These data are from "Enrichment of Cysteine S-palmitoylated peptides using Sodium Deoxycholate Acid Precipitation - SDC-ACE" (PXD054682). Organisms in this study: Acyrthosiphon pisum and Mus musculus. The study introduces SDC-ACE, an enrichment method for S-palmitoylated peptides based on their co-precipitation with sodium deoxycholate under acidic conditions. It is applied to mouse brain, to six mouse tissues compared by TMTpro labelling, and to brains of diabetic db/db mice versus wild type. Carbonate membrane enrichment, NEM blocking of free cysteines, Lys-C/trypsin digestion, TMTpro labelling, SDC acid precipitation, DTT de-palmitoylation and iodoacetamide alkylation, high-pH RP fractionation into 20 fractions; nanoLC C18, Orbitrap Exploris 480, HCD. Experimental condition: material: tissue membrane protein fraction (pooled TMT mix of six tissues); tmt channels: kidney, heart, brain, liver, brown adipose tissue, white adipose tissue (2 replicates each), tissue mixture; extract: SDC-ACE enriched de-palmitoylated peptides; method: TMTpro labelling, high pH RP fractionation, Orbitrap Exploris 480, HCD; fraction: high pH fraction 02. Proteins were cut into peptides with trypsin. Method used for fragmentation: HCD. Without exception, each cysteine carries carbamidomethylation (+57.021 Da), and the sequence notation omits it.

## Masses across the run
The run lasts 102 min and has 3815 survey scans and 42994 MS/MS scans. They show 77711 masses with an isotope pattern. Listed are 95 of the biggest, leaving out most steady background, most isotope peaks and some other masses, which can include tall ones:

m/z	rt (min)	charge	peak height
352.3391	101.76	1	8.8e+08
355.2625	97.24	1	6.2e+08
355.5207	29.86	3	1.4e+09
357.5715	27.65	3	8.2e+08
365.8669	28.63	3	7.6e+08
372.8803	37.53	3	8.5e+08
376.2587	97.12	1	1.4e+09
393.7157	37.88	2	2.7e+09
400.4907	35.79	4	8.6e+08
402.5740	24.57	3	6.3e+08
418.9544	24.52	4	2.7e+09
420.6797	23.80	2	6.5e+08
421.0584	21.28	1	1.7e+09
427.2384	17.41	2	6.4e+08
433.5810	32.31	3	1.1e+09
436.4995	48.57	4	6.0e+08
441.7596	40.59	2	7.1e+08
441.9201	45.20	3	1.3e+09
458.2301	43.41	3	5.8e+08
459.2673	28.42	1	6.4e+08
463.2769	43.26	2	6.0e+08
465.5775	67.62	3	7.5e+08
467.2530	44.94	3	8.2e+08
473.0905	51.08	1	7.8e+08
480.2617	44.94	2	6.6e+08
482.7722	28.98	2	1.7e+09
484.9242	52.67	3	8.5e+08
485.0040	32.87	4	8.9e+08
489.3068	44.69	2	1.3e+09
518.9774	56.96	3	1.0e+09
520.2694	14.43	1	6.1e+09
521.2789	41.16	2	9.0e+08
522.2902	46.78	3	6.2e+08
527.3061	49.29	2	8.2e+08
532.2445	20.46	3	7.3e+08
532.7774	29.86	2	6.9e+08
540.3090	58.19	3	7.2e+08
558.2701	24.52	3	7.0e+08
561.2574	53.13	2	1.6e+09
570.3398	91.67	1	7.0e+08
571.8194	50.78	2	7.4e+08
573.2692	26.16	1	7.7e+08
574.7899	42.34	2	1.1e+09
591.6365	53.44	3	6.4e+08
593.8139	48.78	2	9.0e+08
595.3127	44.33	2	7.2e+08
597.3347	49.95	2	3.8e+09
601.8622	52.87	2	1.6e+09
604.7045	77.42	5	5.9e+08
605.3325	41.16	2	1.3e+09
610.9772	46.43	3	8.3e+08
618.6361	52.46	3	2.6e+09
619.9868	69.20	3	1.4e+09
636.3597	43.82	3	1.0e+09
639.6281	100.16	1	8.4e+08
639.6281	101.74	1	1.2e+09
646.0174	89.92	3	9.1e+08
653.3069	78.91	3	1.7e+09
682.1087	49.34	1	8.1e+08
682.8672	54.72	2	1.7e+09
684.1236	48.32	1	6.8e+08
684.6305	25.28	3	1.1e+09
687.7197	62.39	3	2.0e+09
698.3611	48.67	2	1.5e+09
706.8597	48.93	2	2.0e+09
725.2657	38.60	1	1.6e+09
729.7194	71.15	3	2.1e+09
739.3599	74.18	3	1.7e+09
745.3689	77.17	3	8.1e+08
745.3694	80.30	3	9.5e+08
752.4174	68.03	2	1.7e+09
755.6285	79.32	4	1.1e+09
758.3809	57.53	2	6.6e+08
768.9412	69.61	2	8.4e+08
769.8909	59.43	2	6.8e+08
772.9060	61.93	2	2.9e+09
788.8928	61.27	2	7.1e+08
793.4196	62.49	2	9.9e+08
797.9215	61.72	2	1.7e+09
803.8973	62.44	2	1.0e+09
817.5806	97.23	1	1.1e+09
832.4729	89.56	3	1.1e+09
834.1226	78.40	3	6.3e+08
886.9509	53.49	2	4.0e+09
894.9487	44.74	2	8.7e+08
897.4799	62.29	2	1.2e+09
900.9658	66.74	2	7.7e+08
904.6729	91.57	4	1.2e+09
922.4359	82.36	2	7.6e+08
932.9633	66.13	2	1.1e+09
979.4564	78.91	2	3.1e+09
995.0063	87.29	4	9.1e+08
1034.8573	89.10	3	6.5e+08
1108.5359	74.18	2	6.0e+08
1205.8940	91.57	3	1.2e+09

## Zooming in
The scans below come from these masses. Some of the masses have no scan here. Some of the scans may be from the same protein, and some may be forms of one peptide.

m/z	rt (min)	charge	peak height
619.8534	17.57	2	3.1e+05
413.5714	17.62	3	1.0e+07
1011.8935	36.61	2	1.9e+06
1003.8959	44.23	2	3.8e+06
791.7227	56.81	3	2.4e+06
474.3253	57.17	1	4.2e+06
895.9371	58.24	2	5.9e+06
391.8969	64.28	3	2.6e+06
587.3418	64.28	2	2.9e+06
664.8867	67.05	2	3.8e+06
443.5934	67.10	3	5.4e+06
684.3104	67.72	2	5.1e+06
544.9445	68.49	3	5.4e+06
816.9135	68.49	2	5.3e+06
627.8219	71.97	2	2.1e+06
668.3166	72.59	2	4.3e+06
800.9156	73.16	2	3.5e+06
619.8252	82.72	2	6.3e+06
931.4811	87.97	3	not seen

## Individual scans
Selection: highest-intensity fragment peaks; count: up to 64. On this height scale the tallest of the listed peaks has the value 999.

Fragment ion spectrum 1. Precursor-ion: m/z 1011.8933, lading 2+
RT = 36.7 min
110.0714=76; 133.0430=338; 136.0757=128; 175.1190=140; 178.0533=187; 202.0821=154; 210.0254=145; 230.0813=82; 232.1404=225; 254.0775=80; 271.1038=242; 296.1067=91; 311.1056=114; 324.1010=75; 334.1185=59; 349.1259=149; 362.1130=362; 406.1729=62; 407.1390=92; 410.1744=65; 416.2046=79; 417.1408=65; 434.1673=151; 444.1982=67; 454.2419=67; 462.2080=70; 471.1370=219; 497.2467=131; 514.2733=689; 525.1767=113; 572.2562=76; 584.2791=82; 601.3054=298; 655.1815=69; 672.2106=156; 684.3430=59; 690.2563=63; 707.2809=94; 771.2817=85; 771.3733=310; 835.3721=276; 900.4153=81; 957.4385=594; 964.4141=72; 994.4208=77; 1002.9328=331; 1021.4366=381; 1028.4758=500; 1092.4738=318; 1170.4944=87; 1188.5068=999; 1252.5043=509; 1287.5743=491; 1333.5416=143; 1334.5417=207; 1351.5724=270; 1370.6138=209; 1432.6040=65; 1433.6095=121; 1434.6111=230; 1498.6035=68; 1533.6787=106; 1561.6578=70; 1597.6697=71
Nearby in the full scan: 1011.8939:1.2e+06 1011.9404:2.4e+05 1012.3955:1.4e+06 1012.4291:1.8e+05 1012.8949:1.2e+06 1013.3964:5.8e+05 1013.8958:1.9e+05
Candidate: SNCYM[+15.9949]VCAGESM[+15.9949]SPGQGR
Estimated probability: 99%
Protein: Ryanodine receptor 2 (Ryr2, E9Q401)
Ion assignments: y1 175.1190, y2 232.1404, y5 514.2733, y6 601.3054, y8 835.3721, y9 964.4141, y10 1021.4366, y11 1092.4738, y12 1252.5043, y13 1351.5724, y14 1498.6035, b2 202.0821, b3 362.1130, b4 525.1767, b5 672.2106, b6 771.2817, y5-NH3 497.2467, y6-NH3 584.2791, y7-CH4SO 684.3430, y8-CH4SO 771.3733, y9-CH4SO 900.4153, y10-CH4SO 957.4385, y11-CH4SO 1028.4758, y12-CH4SO 1188.5068, y13-CH4SO 1287.5743, y13-NH3 1334.5417, y14-CH4SO 1434.6111, y15-CH4SO 1597.6697, b5-NH3 655.1815, b6-CH4SO 707.2809, a3 334.1185, int(CY-CO) 296.1067, int(YM[+15.9949]) 311.1056, int(CY) 324.1010, int(M[+15.9949]VC) 407.1390, int(YM[+15.9949]V) 410.1744, int(CYM[+15.9949]) 471.1370, Imm-C(cam) 133.0430, Imm-Y 136.0757

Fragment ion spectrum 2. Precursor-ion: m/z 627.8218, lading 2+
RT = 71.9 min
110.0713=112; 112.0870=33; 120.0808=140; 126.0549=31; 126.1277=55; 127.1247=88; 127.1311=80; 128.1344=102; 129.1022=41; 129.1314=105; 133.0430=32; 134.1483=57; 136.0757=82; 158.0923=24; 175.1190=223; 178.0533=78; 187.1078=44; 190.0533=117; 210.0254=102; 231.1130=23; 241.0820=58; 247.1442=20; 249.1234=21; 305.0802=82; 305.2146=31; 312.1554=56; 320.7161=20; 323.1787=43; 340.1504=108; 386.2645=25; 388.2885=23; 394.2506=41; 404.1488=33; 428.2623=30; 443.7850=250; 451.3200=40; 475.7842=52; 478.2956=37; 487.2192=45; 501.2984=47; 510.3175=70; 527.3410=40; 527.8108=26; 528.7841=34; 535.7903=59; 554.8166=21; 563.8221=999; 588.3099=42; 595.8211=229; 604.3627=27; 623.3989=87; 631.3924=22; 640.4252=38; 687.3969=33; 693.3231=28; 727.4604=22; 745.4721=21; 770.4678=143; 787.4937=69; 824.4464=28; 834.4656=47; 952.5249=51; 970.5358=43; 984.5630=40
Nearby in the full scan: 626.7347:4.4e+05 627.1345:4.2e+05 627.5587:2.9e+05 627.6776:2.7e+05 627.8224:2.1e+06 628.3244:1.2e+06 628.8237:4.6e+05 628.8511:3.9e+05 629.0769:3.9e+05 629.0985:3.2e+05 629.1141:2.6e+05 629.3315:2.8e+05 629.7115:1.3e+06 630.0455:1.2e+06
Candidate: [+42.0106]-M[+15.9949]DVFLM[+15.9949]IRR
Estimated probability: 98%
Protein: Elongin-B (Elob, P62869)
Ion assignments: y1 175.1190, y7^2+ 475.7842, b1 190.0533, b2 305.0802, b3 404.1488, y1-NH3 158.0923, y4-CH4SO 527.3410, y5-CH4SO 640.4252, y5-NH3 687.3969, y6-CH4SO 787.4937, y6-NH3 834.4656, y7-CH4SO^2+ 443.7850, b2-CH4SO 241.0820, b3-CH4SO 340.1504, b4-CH4SO 487.2192, prec-CH4SO^2+ 595.8211, Imm-R-NH3 112.0870, Imm-F 120.0808

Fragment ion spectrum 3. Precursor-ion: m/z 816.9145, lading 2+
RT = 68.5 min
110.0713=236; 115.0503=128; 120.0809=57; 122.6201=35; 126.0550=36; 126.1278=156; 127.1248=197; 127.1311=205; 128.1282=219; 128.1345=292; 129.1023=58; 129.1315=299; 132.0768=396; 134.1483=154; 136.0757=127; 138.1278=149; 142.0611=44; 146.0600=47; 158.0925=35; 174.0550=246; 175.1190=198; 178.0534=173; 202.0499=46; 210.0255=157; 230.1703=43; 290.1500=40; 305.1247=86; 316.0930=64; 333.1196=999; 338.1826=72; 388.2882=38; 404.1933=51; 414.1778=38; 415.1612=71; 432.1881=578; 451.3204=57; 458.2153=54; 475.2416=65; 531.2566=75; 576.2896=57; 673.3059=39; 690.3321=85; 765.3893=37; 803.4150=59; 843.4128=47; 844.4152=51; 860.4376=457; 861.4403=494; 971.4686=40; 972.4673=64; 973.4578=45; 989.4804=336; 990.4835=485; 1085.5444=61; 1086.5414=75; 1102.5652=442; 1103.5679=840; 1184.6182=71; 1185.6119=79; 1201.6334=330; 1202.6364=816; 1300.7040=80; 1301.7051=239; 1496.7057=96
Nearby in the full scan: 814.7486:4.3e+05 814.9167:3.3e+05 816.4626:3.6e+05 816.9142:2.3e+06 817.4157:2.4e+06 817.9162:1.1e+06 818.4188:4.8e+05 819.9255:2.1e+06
Candidate: NW[+31.9898]VVLEGLNTHYR
Estimated probability: 90%
Protein: Large ribosomal subunit protein uL24m (Mrpl24, Q9CQ06)
Ion assignments: y1 175.1190, y2 338.1826, y3 475.2416, y4 576.2896, y5 690.3321, y6 803.4150, y7 860.4376, y8 989.4804, y9 1102.5652, y10 1201.6334, y11 1300.7040, b2 333.1196, b3 432.1881, b4 531.2566, y1-NH3 158.0925, y3-NH3 458.2153, y5-NH3 673.3059, y7-NH3 843.4128, y8-H2O 971.4686, y9-NH3 1085.5444, b2-NH3 316.0930, b3-H2O 414.1778, b3-NH3 415.1612, a2 305.1247, a3 404.1933, Imm-H 110.0713, Imm-Y 136.0757, y7-NH3 isotope 844.4152, y7 isotope 861.4403, y9-NH3 isotope 1086.5414

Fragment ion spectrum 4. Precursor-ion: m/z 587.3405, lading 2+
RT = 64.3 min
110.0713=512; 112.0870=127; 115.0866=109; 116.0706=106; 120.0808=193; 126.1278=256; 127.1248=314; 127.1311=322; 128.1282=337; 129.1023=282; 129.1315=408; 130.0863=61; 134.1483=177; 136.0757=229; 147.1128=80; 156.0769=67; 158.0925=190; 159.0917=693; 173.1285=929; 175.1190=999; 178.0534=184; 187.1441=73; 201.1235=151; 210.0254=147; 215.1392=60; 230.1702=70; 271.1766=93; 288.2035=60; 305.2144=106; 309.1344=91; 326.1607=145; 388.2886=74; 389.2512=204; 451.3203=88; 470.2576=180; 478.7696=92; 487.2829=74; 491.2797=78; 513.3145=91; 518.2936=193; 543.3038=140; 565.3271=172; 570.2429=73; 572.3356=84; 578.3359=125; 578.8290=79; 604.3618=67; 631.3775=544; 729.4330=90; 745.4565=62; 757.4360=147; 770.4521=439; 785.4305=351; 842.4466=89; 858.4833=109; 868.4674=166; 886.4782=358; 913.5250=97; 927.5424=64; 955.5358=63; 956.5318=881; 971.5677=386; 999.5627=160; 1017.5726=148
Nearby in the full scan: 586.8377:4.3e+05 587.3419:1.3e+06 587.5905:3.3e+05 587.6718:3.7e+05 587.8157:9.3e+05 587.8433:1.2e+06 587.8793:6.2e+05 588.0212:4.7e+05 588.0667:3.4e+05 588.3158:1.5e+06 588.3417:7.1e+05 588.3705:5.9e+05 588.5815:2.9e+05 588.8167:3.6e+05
Candidate: SLWRLETLR
Estimated probability: 99%
Protein: Ryanodine receptor 2 (Ryr2, E9Q401)
Ion assignments: y1 175.1190, y2 288.2035, y3 389.2512, y4 518.2936, y5 631.3775, y7^2+ 487.2829, b2 201.1235, b4 543.3038, b6 785.4305, b7 886.4782, b8 999.5627, y1-NH3 158.0925, y2-NH3 271.1766, y6-NH3 770.4521, y7-NH3 956.5318, y7-NH3^2+ 478.7696, b7-H2O 868.4674, b8-H2O^2+ 491.2797, a2 173.1285, a6 757.4360, a7 858.4833, a8 971.5677, prec-H2O^2+ 578.3359, prec-NH3^2+ 578.8290, int(TL-CO) 187.1441, int(TL) 215.1392, Imm-R-NH3 112.0870, Imm-W 159.0917

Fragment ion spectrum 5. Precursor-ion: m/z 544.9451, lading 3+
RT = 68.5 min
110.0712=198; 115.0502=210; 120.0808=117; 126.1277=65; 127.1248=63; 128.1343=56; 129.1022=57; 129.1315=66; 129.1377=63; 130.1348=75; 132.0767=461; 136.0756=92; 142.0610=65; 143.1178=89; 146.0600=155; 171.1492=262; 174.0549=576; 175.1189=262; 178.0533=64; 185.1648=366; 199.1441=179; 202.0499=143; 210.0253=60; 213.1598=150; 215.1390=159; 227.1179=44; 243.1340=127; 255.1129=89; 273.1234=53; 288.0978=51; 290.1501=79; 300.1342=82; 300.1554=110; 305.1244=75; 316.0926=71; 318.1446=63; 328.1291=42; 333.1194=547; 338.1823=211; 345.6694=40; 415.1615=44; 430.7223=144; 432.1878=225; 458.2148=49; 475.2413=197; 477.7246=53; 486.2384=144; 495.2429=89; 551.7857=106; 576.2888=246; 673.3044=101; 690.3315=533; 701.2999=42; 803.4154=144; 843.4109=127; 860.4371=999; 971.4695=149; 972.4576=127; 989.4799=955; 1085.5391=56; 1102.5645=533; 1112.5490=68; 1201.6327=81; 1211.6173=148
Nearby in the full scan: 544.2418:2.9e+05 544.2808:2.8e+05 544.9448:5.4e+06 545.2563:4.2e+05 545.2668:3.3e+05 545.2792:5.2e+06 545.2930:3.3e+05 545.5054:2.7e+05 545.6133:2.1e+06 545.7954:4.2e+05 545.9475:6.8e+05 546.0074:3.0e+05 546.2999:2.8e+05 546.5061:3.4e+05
Same neutral mass as scan 3, in a different charge state and at about the same time. Shared peaks include scan 3's y3, y4, y5, y6, y7, y8, y9 and y10.
Candidate: NW[+31.9898]VVLEGLNTHYR
Estimated probability: 90%
Protein: Large ribosomal subunit protein uL24m (Mrpl24, Q9CQ06)
Ion assignments: y1 175.1189, y2 338.1823, y3 475.2413, y4 576.2888, y5 690.3315, y5^2+ 345.6694, y6 803.4154, y7 860.4371, y7^2+ 430.7223, y8 989.4799, y8^2+ 495.2429, y9 1102.5645, y9^2+ 551.7857, y10 1201.6327, b2 333.1194, b3 432.1878, y3-NH3 458.2148, y5-NH3 673.3044, y7-NH3 843.4109, y8-H2O 971.4695, y8-NH3 972.4576, y8-H2O^2+ 486.2384, y9-NH3 1085.5391, b2-NH3 316.0926, b3-NH3 415.1615, a2 305.1244, int(VV-CO) 171.1492, int(VL-CO) 185.1648, int(VV) 199.1441, int(VL) 213.1598, int(LE-CO) 215.1390, int(LE) 243.1340, int(W[+31.9898]V-CO) 290.1501, int(LEG) 300.1554, int(W[+31.9898]V) 318.1446, Imm-H 110.0712, Imm-Y 136.0756

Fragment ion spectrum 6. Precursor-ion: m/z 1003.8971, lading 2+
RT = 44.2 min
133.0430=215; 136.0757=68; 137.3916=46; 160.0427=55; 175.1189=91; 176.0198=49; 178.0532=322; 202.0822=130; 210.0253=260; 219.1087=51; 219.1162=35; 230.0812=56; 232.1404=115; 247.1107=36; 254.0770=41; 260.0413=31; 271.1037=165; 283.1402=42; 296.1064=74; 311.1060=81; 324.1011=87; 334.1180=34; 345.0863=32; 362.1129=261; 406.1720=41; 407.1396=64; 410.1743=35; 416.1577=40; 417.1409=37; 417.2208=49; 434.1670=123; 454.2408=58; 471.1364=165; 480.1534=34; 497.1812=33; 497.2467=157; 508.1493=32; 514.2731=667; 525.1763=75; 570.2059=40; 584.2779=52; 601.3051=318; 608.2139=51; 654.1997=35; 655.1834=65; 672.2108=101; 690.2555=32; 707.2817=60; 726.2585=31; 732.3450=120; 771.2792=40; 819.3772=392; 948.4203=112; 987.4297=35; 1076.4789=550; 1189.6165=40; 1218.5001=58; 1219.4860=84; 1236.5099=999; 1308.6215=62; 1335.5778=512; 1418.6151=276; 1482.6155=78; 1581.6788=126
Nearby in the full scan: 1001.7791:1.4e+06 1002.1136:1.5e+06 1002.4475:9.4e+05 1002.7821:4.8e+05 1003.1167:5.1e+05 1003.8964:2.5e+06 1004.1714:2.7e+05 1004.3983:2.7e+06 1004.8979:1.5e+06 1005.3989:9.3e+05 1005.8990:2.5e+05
Relative to scan 1, the neutral mass is about 15.99 Da lighter. Recurring here: that scan's b3, b4, b5, b6, y1, y2, y5 and y6. Shifted by that mass: that scan's y8 to 819.3772, y9 to 948.4203, y11 to 1076.4789, y12 to 1236.5099, y13 to 1335.5778.
Candidate: SNCYM[+15.9949]VCAGESMSPGQGR
Estimated probability: 99%
Protein: Ryanodine receptor 2 (Ryr2, E9Q401)
Ion assignments: y1 175.1189, y2 232.1404, y4 417.2208, y5 514.2731, y6 601.3051, y7 732.3450, y8 819.3772, y9 948.4203, y11 1076.4789, y12 1236.5099, y13 1335.5778, y14 1482.6155, b2 202.0822, b3 362.1129, b4 525.1763, b5 672.2108, b6 771.2792, y5-NH3 497.2467, y6-NH3 584.2779, y10-H2O 987.4297, y12-H2O 1218.5001, y12-NH3 1219.4860, y14-CH4SO 1418.6151, y15-CH4SO 1581.6788, b3-NH3 345.0863, b4-NH3 508.1493, b5-CH4SO 608.2139, b5-H2O 654.1997, b5-NH3 655.1834, b6-CH4SO 707.2817, a3 334.1180, a4 497.1812, int(M[+15.9949]V-CO) 219.1162, int(M[+15.9949]V) 247.1107, int(PGQ) 283.1402, int(CY-CO) 296.1064, int(YM[+15.9949]) 311.1060, int(CY) 324.1011, int(M[+15.9949]VC) 407.1396, int(YM[+15.9949]V) 410.1743, int(CYM[+15.9949]) 471.1364, int(CYM[+15.9949]V) 570.2059, Imm-C(cam) 133.0430, Imm-Y 136.0757

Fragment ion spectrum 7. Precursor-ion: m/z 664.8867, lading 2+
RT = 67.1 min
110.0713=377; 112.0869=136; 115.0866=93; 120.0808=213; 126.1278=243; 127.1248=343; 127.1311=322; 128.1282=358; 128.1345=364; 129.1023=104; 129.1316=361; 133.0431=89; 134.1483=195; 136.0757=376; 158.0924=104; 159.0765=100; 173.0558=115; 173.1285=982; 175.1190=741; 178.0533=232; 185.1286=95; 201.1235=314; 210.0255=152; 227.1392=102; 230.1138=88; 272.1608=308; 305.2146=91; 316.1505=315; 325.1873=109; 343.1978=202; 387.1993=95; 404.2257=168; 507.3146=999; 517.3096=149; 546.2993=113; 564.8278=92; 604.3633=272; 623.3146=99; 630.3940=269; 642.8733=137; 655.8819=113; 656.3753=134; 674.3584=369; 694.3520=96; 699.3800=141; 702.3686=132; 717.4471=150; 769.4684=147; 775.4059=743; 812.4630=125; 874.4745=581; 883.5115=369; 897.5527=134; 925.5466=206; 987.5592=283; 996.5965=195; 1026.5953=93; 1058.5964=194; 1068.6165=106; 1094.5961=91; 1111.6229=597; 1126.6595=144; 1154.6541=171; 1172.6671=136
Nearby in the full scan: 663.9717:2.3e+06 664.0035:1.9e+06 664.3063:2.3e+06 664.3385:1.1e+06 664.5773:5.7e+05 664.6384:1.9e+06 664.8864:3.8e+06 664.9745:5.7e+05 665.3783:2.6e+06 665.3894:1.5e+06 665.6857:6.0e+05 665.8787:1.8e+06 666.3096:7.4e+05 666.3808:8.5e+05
Candidate: SIDLNRLITQR
Estimated probability: 99%
Protein: Cytoplasmic FMR1-interacting protein 1 (Cyfip1, Q7TMB8) (or a close relative)
Ion assignments: y1 175.1190, y3 404.2257, y4 517.3096, y5 630.3940, y8^2+ 507.3146, y9^2+ 564.8278, b2 201.1235, b3 316.1505, b6 699.3800, b7 812.4630, b8 925.5466, b9 1026.5953, b10 1154.6541, y1-NH3 158.0924, y3-NH3 387.1993, y6-NH3 769.4684, y7-NH3 883.5115, y8-NH3 996.5965, y9-NH3 1111.6229, a2 173.1285, a8 897.5527, a10 1126.6595, prec-H2O^2+ 655.8819, prec-NH3^2+ 656.3753, int(TQ) 230.1138, int(ITQ-H2O) 325.1873, int(ITQ) 343.1978, Imm-R-NH3 112.0869

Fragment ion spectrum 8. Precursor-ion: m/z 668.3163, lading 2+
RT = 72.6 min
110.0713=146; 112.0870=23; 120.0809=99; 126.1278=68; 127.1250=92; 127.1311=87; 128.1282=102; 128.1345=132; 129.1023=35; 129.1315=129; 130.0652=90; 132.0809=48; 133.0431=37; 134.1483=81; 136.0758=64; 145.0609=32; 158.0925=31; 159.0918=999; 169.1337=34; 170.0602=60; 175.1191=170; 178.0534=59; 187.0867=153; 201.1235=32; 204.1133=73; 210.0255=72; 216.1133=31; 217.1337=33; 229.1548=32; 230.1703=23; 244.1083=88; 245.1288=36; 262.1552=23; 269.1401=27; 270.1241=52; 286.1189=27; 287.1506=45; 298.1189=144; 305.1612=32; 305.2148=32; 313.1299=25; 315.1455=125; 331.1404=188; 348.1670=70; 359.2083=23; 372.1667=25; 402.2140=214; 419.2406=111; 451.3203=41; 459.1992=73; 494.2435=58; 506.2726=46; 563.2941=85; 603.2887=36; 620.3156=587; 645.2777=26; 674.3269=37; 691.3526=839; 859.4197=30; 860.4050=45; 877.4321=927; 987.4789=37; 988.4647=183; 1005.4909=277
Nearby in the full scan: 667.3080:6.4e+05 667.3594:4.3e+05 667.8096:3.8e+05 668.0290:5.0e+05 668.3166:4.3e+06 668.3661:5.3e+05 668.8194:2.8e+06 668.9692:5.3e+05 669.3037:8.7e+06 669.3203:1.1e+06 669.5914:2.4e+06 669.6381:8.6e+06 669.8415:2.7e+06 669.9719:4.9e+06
Candidate: SGWQWAGGSPFR
Estimated probability: 99%
Protein: Macrophage mannose receptor 1 (Mrc1, Q61830)
Ion assignments: y1 175.1191, y3 419.2406, y4 506.2726, y5 563.2941, y6 620.3156, y7 691.3526, y8 877.4321, y9 1005.4909, b2 145.0609, b3 331.1404, b4 459.1992, b5 645.2777, y1-NH3 158.0925, y2-NH3 305.1612, y3-NH3 402.2140, y6-NH3 603.2887, y7-NH3 674.3269, y8-H2O 859.4197, y8-NH3 860.4050, y9-H2O 987.4789, y9-NH3 988.4647, y9-H2O^2+ 494.2435, b3-H2O 313.1299, int(GW-CO) 216.1133, int(PF-CO) 217.1337, int(GW) 244.1083, int(PF) 245.1288, int(WQ-CO) 287.1506, int(WQ) 315.1455, int(GWQ) 372.1667, Imm-R-NH3 112.0870, Imm-F 120.0809, Imm-W 159.0918

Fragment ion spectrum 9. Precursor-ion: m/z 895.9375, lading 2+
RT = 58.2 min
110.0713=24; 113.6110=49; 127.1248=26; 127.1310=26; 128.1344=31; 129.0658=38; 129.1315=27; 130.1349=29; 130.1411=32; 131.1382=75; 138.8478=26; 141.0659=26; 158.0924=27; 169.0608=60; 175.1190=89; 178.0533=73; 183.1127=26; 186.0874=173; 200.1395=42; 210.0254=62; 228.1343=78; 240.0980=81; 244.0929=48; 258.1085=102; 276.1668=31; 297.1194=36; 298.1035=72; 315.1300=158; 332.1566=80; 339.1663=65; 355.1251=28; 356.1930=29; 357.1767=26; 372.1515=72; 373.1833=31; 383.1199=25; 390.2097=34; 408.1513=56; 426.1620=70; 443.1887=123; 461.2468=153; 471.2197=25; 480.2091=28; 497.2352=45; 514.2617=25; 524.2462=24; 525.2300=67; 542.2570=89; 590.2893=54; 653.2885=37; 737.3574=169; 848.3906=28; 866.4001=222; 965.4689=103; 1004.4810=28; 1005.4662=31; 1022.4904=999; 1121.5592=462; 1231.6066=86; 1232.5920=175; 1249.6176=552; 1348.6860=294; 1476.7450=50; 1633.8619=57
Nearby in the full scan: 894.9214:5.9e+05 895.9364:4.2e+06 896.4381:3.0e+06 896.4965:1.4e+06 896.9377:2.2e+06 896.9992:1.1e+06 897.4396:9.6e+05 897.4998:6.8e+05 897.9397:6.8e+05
Candidate: ANEQVQVGVEFEANTR
Estimated probability: 99%
Protein: Mitochondrial import receptor subunit TOM40B (Tomm40l, Q9CZR3)
Ion assignments: y1 175.1190, y2 276.1668, y3 390.2097, y4 461.2468, y5 590.2893, y6 737.3574, y7 866.4001, y8 965.4689, y9 1022.4904, y10 1121.5592, y11 1249.6176, y12 1348.6860, y13 1476.7450, b2 186.0874, b3 315.1300, b4 443.1887, b5 542.2570, y3-NH3 373.1833, y7-H2O 848.3906, y9-H2O 1004.4810, y9-NH3 1005.4662, y11-H2O 1231.6066, y11-NH3 1232.5920, b2-NH3 169.0608, b3-H2O 297.1194, b3-NH3 298.1035, b4-NH3 426.1620, b5-H2O 524.2462, b5-NH3 525.2300, b6-NH3 653.2885, a2 158.0924, a5 514.2617, int(QV-CO) 200.1395, int(QV) 228.1343, int(EQ-H2O) 240.0980, int(NE) 244.0929, int(EQ) 258.1085, int(EQV-H2O) 339.1663, int(QVQ) 356.1930, int(EQV) 357.1767, int(NEQ) 372.1515, int(NEQV) 471.2197

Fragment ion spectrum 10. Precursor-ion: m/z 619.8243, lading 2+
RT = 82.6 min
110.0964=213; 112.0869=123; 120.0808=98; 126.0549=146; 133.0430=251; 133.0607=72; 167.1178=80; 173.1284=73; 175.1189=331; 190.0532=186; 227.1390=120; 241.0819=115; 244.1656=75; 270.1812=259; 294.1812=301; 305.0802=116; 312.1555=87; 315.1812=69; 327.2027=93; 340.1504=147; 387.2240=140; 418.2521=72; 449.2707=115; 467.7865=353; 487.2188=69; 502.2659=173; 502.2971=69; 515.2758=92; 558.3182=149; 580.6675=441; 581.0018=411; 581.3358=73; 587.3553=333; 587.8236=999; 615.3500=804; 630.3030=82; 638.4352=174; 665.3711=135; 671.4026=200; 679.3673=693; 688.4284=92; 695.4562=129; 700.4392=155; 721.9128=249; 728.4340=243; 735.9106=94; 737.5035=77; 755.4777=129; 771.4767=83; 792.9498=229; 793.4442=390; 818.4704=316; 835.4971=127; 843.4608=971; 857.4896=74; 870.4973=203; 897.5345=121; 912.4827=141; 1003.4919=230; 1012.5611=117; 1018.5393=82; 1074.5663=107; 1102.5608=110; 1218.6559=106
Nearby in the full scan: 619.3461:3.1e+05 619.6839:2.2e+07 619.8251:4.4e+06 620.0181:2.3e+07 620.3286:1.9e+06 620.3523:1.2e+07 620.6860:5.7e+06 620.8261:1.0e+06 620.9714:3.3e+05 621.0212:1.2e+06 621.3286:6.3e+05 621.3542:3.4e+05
Against scan 2, the neutral mass is about 16.00 Da lighter. Shared peaks include scan 2's b1, b2 and y1. Moved by the same mass, divided by the ion's charge: scan 2's y7^2+ to 467.7865.
Candidate: [+42.0106]-M[+15.9949]DVFLMIRR
Estimated probability: 99%
Protein: Elongin-B (Elob, P62869)
Ion assignments: y1 175.1189, y5 688.4284, y6 835.4971, y6^2+ 418.2521, y7^2+ 467.7865, b1 190.0532, b2 305.0802, y4-NH3 558.3182, y5-NH3 671.4026, y6-NH3 818.4704, b2-CH4SO 241.0819, b3-CH4SO 340.1504, b4-CH4SO 487.2188, prec-CH4SO^2+ 587.8236, Imm-R-NH3 112.0869, Imm-F 120.0808

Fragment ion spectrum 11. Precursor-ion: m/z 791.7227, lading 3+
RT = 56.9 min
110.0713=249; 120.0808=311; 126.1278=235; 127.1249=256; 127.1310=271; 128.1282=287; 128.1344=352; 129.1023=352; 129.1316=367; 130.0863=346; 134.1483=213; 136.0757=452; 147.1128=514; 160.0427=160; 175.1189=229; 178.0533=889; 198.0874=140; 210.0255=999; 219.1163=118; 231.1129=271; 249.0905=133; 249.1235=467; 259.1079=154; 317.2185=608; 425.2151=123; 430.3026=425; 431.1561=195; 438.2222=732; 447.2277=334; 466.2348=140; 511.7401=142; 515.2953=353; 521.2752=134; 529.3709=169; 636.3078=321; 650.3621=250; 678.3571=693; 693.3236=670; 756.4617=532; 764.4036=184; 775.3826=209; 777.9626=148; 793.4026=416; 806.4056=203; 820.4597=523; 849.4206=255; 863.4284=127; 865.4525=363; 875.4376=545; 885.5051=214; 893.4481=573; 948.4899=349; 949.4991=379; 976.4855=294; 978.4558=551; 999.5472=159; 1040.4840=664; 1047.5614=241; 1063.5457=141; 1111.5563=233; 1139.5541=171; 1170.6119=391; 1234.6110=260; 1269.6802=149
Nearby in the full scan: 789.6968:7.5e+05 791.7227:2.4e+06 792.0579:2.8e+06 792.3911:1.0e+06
Candidate: RLTGSYNTM[+15.9949]VGNNEGSM[+15.9949]VLGLK
Estimated probability: 99%
Protein: Sorting and assembly machinery component 50 homolog (Samm50, Q8BGH2)
Ion assignments: y1 147.1128, y3 317.2185, y4 430.3026, y5 529.3709, y8 820.4597, y9 949.4991, y10 1063.5457, y12 1234.6110, b5 515.2953, b6 678.3571, b8 893.4481, b8^2+ 447.2277, b9 1040.4840, b10 1139.5541, y1-H2O 129.1023, y1-NH3 130.0863, y8-CH4SO 756.4617, y9-CH4SO 885.5051, y10-CH4SO 999.5472, y12-CH4SO 1170.6119, y13-CH4SO 1269.6802, b8-H2O 875.4376, b8-H2O^2+ 438.2222, b9-CH4SO 976.4855, b9-H2O^2+ 511.7401, a6 650.3621, a8 865.4525, a10 1111.5563, Imm-Y 136.0757

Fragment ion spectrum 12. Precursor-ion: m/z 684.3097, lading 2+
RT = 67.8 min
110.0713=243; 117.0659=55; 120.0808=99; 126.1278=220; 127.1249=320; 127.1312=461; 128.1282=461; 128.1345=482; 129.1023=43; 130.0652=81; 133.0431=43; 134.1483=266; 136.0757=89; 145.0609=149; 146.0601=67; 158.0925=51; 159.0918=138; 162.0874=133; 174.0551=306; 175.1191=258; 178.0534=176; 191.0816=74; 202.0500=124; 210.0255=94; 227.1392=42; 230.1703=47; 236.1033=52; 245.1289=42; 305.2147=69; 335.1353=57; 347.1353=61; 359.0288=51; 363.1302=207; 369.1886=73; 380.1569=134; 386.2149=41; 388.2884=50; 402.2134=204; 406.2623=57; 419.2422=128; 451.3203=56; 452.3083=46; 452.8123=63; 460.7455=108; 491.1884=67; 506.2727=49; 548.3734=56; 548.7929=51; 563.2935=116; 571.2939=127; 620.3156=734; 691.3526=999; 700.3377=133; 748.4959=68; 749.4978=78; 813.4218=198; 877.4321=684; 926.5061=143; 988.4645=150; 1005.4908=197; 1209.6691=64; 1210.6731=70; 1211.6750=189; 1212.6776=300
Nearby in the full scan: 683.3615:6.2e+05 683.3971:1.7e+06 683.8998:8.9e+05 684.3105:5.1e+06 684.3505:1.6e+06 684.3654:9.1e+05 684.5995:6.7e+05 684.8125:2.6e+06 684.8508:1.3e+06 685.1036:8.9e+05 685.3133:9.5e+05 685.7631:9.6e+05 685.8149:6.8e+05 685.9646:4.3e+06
Relative to scan 8, the neutral mass is about 31.99 Da heavier. The peaks in common include that scan's y1, y3, y4, y5, y6, y7, y8 and y9. Moved by the same mass: that scan's b3 to 363.1302, b4 to 491.1884.
Candidate: SGW[+31.9898]QWAGGSPFR
Estimated probability: 90%
Protein: Macrophage mannose receptor 1 (Mrc1, Q61830)
Ion assignments: y1 175.1191, y3 419.2422, y4 506.2727, y5 563.2935, y6 620.3156, y7 691.3526, y8 877.4321, y9 1005.4908, b2 145.0609, b3 363.1302, b4 491.1884, y1-NH3 158.0925, y3-NH3 402.2134, y9-NH3 988.4645, a2 117.0659, a3 335.1353, int(PF) 245.1289, int(W[+31.9898]Q) 347.1353, Imm-F 120.0808, Imm-W 159.0918

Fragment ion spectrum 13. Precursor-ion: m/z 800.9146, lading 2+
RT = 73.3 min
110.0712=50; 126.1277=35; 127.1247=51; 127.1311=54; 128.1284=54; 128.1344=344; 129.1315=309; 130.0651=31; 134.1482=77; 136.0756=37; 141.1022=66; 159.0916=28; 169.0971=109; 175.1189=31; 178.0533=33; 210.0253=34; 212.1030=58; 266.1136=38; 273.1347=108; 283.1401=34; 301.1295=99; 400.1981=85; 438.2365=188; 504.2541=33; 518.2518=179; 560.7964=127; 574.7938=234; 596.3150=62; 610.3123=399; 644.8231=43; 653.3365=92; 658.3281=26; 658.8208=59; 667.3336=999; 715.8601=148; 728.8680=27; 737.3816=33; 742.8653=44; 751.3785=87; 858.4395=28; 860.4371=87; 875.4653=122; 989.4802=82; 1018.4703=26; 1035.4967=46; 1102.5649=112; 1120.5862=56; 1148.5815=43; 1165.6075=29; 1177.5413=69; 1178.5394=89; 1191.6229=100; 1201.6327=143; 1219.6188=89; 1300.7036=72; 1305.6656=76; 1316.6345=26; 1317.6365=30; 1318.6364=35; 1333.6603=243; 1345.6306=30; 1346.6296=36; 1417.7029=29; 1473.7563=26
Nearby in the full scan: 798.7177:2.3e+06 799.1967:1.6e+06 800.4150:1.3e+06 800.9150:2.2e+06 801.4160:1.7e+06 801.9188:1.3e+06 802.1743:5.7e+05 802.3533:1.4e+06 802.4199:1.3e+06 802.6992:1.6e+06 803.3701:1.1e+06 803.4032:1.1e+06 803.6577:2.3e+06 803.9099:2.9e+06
Against scan 5, this peptide measures about 32.00 Da lighter. The peaks in common include scan 5's y1, y7, y8, y9 and y10. Shifted by that mass: scan 5's b2 to 301.1295, b3 to 400.1981.
Candidate: NWVVLEGLNTHYR
Estimated probability: 90%
Protein: Large ribosomal subunit protein uL24m (Mrpl24, Q9CQ06)
Ion assignments: y1 175.1189, y7 860.4371, y8 989.4802, y9 1102.5649, y10 1201.6327, y11 1300.7036, b2 301.1295, b3 400.1981, a2 273.1347, Imm-H 110.0712, Imm-Y 136.0756, Imm-W 159.0916

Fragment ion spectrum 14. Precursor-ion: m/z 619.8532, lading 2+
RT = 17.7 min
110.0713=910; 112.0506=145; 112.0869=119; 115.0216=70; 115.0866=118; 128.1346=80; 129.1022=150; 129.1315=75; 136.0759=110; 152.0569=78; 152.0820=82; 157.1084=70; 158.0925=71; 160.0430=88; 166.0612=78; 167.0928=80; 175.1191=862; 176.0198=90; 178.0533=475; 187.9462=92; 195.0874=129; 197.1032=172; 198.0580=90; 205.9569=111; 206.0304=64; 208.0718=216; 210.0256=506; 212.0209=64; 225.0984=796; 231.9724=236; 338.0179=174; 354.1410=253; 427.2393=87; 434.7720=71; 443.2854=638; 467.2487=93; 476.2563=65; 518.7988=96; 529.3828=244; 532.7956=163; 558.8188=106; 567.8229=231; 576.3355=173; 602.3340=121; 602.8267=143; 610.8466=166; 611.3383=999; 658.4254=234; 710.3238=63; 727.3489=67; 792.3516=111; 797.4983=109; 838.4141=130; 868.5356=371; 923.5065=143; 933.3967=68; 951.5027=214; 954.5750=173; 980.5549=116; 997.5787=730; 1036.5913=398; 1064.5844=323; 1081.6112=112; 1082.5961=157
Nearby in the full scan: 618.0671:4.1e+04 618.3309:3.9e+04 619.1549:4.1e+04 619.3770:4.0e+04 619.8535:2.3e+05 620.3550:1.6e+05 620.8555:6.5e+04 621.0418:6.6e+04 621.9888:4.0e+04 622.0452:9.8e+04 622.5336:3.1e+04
Candidate: SHEAREKLLR
Estimated probability: 99%
Protein: Sorting and assembly machinery component 50 homolog (Samm50, Q8BGH2)
Ion assignments: y1 175.1191, y4 529.3828, y5 658.4254, y7^2+ 443.2854, y9^2+ 576.3355, b2 225.0984, b3 354.1410, b6 710.3238, b7 838.4141, b8 951.5027, b8^2+ 476.2563, b9 1064.5844, b9^2+ 532.7956, y1-H2O 157.1084, y1-NH3 158.0925, y6-NH3 797.4983, y7-NH3 868.5356, y7-NH3^2+ 434.7720, y8-NH3 997.5787, y9-NH3^2+ 567.8229, b8-H2O^2+ 467.2487, a2 197.1032, a8 923.5065, a9 1036.5913, prec-H2O^2+ 610.8466, prec-NH3^2+ 611.3383, Imm-H 110.0713, Imm-R-NH3 112.0869

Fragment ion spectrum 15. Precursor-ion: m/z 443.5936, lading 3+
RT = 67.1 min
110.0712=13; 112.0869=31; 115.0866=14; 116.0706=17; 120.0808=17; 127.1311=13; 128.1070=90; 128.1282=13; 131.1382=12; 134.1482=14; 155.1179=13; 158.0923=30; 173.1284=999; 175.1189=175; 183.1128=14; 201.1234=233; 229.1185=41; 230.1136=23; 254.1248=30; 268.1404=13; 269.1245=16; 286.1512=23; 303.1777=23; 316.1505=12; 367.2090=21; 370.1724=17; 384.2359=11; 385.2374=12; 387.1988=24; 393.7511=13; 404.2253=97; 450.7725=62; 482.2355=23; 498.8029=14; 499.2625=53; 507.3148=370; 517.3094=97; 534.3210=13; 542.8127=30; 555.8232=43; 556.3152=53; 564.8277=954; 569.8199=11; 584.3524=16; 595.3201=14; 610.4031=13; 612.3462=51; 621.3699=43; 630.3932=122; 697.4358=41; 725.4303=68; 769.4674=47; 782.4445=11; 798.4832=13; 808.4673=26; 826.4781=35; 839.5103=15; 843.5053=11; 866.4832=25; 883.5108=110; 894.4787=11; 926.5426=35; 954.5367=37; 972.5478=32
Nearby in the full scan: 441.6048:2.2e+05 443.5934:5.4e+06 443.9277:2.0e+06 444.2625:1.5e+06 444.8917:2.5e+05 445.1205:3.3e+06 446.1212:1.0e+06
Same neutral mass as scan 7, in a different charge state and at about the same time. Recurring here: that scan's b2, b3, y1, y3, y4, y5, y8^2+ and y9^2+.
Candidate: SIDLNRLITQR
Estimated probability: 99%
Protein: Cytoplasmic FMR1-interacting protein 1 (Cyfip1, Q7TMB8) (or a close relative)
Ion assignments: y1 175.1189, y2 303.1777, y3 404.2253, y4 517.3094, y5 630.3932, y6^2+ 393.7511, y7^2+ 450.7725, y8^2+ 507.3148, y9^2+ 564.8277, y10^2+ 621.3699, b2 201.1234, b3 316.1505, y1-NH3 158.0923, y2-NH3 286.1512, y3-NH3 387.1988, y6-NH3 769.4674, y6-NH3^2+ 385.2374, y7-NH3 883.5108, y8-NH3^2+ 498.8029, y9-H2O^2+ 555.8232, y9-NH3^2+ 556.3152, b2-H2O 183.1128, a2 173.1284, int(ID) 229.1185, int(TQ) 230.1136, int(LNR) 384.2359, int(DLNR) 499.2625, Imm-R-NH3 112.0869

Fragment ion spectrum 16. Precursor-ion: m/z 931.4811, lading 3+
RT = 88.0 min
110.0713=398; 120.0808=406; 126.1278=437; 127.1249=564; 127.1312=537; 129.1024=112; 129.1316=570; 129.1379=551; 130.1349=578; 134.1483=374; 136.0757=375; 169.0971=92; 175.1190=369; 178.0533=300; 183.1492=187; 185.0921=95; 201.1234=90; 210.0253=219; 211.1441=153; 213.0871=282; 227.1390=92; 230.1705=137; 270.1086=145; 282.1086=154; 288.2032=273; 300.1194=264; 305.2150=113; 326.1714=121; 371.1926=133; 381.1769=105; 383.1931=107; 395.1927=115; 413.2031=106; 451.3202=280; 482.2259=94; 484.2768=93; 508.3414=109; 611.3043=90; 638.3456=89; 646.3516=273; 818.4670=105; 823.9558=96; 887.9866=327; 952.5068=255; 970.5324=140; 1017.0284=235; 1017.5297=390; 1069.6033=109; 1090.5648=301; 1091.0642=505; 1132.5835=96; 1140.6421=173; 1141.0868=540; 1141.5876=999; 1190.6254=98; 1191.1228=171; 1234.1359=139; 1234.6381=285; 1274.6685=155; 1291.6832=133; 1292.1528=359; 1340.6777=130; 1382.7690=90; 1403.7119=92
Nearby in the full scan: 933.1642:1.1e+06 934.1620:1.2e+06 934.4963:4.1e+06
Candidate: LPDSVTFEEGALIEPLSVGIYACRR
Estimated probability: 90%
Protein: Sorbitol dehydrogenase (Sord, Q64442)
Ion assignments: y1 175.1190, y11 1291.6832, y11^2+ 646.3516, y14^2+ 823.9558, y16^2+ 887.9866, y17^2+ 952.5068, y18^2+ 1017.0284, y19^2+ 1090.5648, y20^2+ 1141.0868, y21^2+ 1190.6254, y22^2+ 1234.1359, b2 211.1441, b3 326.1714, b4 413.2031, y11-NH3 1274.6685, y12-NH3 1403.7119, y20-NH3^2+ 1132.5835, b4-H2O 395.1927, a2 183.1492, int(PDS-H2O) 282.1086, int(PDS) 300.1194, int(EGAL) 371.1926, Imm-F 120.0808, Imm-Y 136.0757, y18^2+ isotope 1017.5297, y19^2+ isotope 1091.0642, y20^2+ isotope 1141.5876, y21^2+ isotope 1191.1228, y22^2+ isotope 1234.6381

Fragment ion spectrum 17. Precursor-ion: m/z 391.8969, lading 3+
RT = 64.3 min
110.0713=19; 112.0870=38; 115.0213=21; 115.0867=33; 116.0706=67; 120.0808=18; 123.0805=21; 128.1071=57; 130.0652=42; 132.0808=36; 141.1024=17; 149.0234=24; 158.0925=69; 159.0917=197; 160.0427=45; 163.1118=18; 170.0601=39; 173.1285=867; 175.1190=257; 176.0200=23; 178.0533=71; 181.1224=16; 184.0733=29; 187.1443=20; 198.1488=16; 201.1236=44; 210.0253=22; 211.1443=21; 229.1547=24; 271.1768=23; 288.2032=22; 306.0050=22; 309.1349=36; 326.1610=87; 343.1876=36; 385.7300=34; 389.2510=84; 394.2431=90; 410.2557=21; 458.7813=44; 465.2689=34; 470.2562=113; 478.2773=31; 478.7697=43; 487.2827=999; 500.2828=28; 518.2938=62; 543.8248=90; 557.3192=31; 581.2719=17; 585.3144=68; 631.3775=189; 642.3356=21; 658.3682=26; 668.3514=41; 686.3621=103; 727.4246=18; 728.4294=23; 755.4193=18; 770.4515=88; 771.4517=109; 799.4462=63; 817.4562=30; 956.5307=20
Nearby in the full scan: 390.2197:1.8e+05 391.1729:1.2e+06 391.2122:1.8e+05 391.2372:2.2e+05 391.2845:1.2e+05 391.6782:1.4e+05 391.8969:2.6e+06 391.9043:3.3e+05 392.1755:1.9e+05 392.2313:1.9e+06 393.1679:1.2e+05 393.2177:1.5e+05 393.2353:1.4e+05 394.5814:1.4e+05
The same neutral mass as scan 4, in a different charge state and at about the same time. The peaks in common include scan 4's b2, y1, y2, y3, y4, y5 and y7^2+.
Candidate: SLWRLETLR
Estimated probability: 99%
Protein: Ryanodine receptor 2 (Ryr2, E9Q401)
Ion assignments: y1 175.1190, y2 288.2032, y3 389.2510, y4 518.2938, y5 631.3775, y6^2+ 394.2431, y7^2+ 487.2827, y8^2+ 543.8248, b2 201.1236, b8^2+ 500.2828, y1-NH3 158.0925, y2-NH3 271.1768, y6-NH3 770.4515, y6-NH3^2+ 385.7300, y7-NH3 956.5307, y7-H2O^2+ 478.2773, y7-NH3^2+ 478.7697, a2 173.1285, int(WR) 343.1876, int(WRLE) 585.3144, Imm-R-NH3 112.0870, Imm-W 159.0917

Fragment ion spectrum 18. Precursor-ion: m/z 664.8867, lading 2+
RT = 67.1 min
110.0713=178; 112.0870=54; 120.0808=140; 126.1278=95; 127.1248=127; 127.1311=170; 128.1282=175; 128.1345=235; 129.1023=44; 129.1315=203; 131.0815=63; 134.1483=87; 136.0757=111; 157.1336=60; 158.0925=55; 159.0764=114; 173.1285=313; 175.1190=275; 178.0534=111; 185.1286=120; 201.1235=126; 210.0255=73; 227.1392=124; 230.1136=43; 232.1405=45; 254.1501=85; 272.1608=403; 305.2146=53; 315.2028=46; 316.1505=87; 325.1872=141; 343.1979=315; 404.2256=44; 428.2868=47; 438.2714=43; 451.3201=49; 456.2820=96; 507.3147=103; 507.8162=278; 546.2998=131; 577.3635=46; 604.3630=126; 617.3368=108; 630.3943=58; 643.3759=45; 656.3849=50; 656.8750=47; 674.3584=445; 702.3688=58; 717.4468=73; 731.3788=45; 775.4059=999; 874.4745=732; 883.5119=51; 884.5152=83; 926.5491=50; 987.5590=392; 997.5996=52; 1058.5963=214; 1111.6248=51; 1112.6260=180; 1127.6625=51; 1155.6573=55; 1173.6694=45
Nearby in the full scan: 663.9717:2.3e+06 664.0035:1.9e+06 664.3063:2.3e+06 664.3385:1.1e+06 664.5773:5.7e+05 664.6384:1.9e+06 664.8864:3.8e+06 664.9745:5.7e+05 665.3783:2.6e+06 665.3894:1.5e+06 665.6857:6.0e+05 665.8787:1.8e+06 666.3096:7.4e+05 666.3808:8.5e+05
Same precursor as scan 7 and at about the same time. The peaks in common include scan 7's b2, b3, y1, y3, y5 and y8^2+.
Candidate: SIDLNRLITQR
Estimated probability: 90%
Protein: Cytoplasmic FMR1-interacting protein 1 (Cyfip1, Q7TMB8) (or a close relative)
Ion assignments: y1 175.1190, y3 404.2256, y5 630.3943, y8^2+ 507.3147, b2 201.1235, b3 316.1505, y1-NH3 158.0925, y7-NH3 883.5119, y9-NH3 1111.6248, a2 173.1285, Imm-R-NH3 112.0870

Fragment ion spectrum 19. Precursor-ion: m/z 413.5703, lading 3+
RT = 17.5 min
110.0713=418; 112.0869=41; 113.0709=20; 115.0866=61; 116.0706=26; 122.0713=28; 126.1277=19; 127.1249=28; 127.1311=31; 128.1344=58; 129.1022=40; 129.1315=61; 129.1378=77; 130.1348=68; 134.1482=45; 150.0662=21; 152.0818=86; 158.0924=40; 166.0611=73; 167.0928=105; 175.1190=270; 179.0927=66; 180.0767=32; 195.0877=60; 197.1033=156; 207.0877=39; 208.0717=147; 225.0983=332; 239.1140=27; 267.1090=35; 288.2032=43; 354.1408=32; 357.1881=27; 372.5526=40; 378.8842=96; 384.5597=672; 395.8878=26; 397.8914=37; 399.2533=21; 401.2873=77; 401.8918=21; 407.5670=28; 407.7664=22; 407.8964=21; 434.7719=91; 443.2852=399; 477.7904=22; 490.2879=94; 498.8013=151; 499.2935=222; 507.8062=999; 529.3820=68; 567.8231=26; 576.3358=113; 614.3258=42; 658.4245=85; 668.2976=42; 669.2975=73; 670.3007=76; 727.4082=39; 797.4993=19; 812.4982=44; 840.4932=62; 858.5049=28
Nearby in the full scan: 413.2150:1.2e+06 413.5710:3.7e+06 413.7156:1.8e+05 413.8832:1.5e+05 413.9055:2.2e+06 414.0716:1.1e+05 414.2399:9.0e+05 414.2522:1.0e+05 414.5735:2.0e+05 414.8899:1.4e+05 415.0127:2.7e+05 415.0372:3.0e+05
Same neutral mass as scan 14, in a different charge state and at about the same time. Shared peaks include that scan's b2, b3, y1, y4, y5, y7^2+ and y9^2+.
Candidate: SHEAREKLLR
Estimated probability: 99%
Protein: Sorting and assembly machinery component 50 homolog (Samm50, Q8BGH2)
Ion assignments: y1 175.1190, y2 288.2032, y3 401.2873, y4 529.3820, y5 658.4245, y6^2+ 407.7664, y7^2+ 443.2852, y8^2+ 507.8062, y9^2+ 576.3358, y9^3+ 384.5597, b2 225.0983, b3 354.1408, y1-NH3 158.0924, y6-NH3 797.4993, y6-NH3^2+ 399.2533, y7-NH3^2+ 434.7719, y8-H2O^2+ 498.8013, y8-NH3^2+ 499.2935, y9-NH3^2+ 567.8231, b2-H2O 207.0877, a2 197.1033, prec-H2O^3+ 407.5670, prec-NH3^3+ 407.8964, int(HE-CO) 239.1140, int(HE) 267.1090, int(EAR) 357.1881, Imm-H 110.0713, Imm-R-NH3 112.0869

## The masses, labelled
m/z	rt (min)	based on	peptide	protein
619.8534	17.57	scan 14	SHEAREKLLR	Samm50
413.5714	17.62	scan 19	SHEAREKLLR	Samm50
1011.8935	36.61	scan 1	SNCYM[+15.9949]VCAGESM[+15.9949]SPGQGR	Ryr2
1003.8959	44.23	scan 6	SNCYM[+15.9949]VCAGESMSPGQGR	Ryr2
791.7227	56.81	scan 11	RLTGSYNTM[+15.9949]VGNNEGSM[+15.9949]VLGLK	Samm50
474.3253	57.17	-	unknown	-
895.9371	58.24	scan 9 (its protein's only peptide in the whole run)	ANEQVQVGVEFEANTR	Tomm40l (rests on one peptide)
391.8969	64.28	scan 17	SLWRLETLR	Ryr2
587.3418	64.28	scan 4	SLWRLETLR	Ryr2
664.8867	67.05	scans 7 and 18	SIDLNRLITQR	Cyfip1 (or a close relative)
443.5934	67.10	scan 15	SIDLNRLITQR	Cyfip1 (or a close relative)
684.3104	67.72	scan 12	SGW[+31.9898]QWAGGSPFR	Mrc1
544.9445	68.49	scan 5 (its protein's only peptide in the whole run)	NW[+31.9898]VVLEGLNTHYR	Mrpl24 (rests on one peptide)
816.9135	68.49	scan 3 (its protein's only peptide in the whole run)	NW[+31.9898]VVLEGLNTHYR	Mrpl24 (rests on one peptide)
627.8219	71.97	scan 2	[+42.0106]-M[+15.9949]DVFLM[+15.9949]IRR	Elob
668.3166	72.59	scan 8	SGWQWAGGSPFR	Mrc1
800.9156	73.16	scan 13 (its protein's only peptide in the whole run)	NWVVLEGLNTHYR	Mrpl24 (rests on one peptide)
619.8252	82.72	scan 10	[+42.0106]-M[+15.9949]DVFLMIRR	Elob
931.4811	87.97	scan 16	LPDSVTFEEGALIEPLSVGIYACRR	Sord

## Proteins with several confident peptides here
- Scans 1, 4, 6 and 17: 2 peptides of Ryanodine receptor 2 (Ryr2, E9Q401). These scans cover residues 273-281 and 1483-1500 of its 4966 residues.
- Scans 11, 14 and 19: 2 peptides of Sorting and assembly machinery component 50 homolog (Samm50, Q8BGH2). These scans cover residues 83-92 and 127-148 of its 469 residues.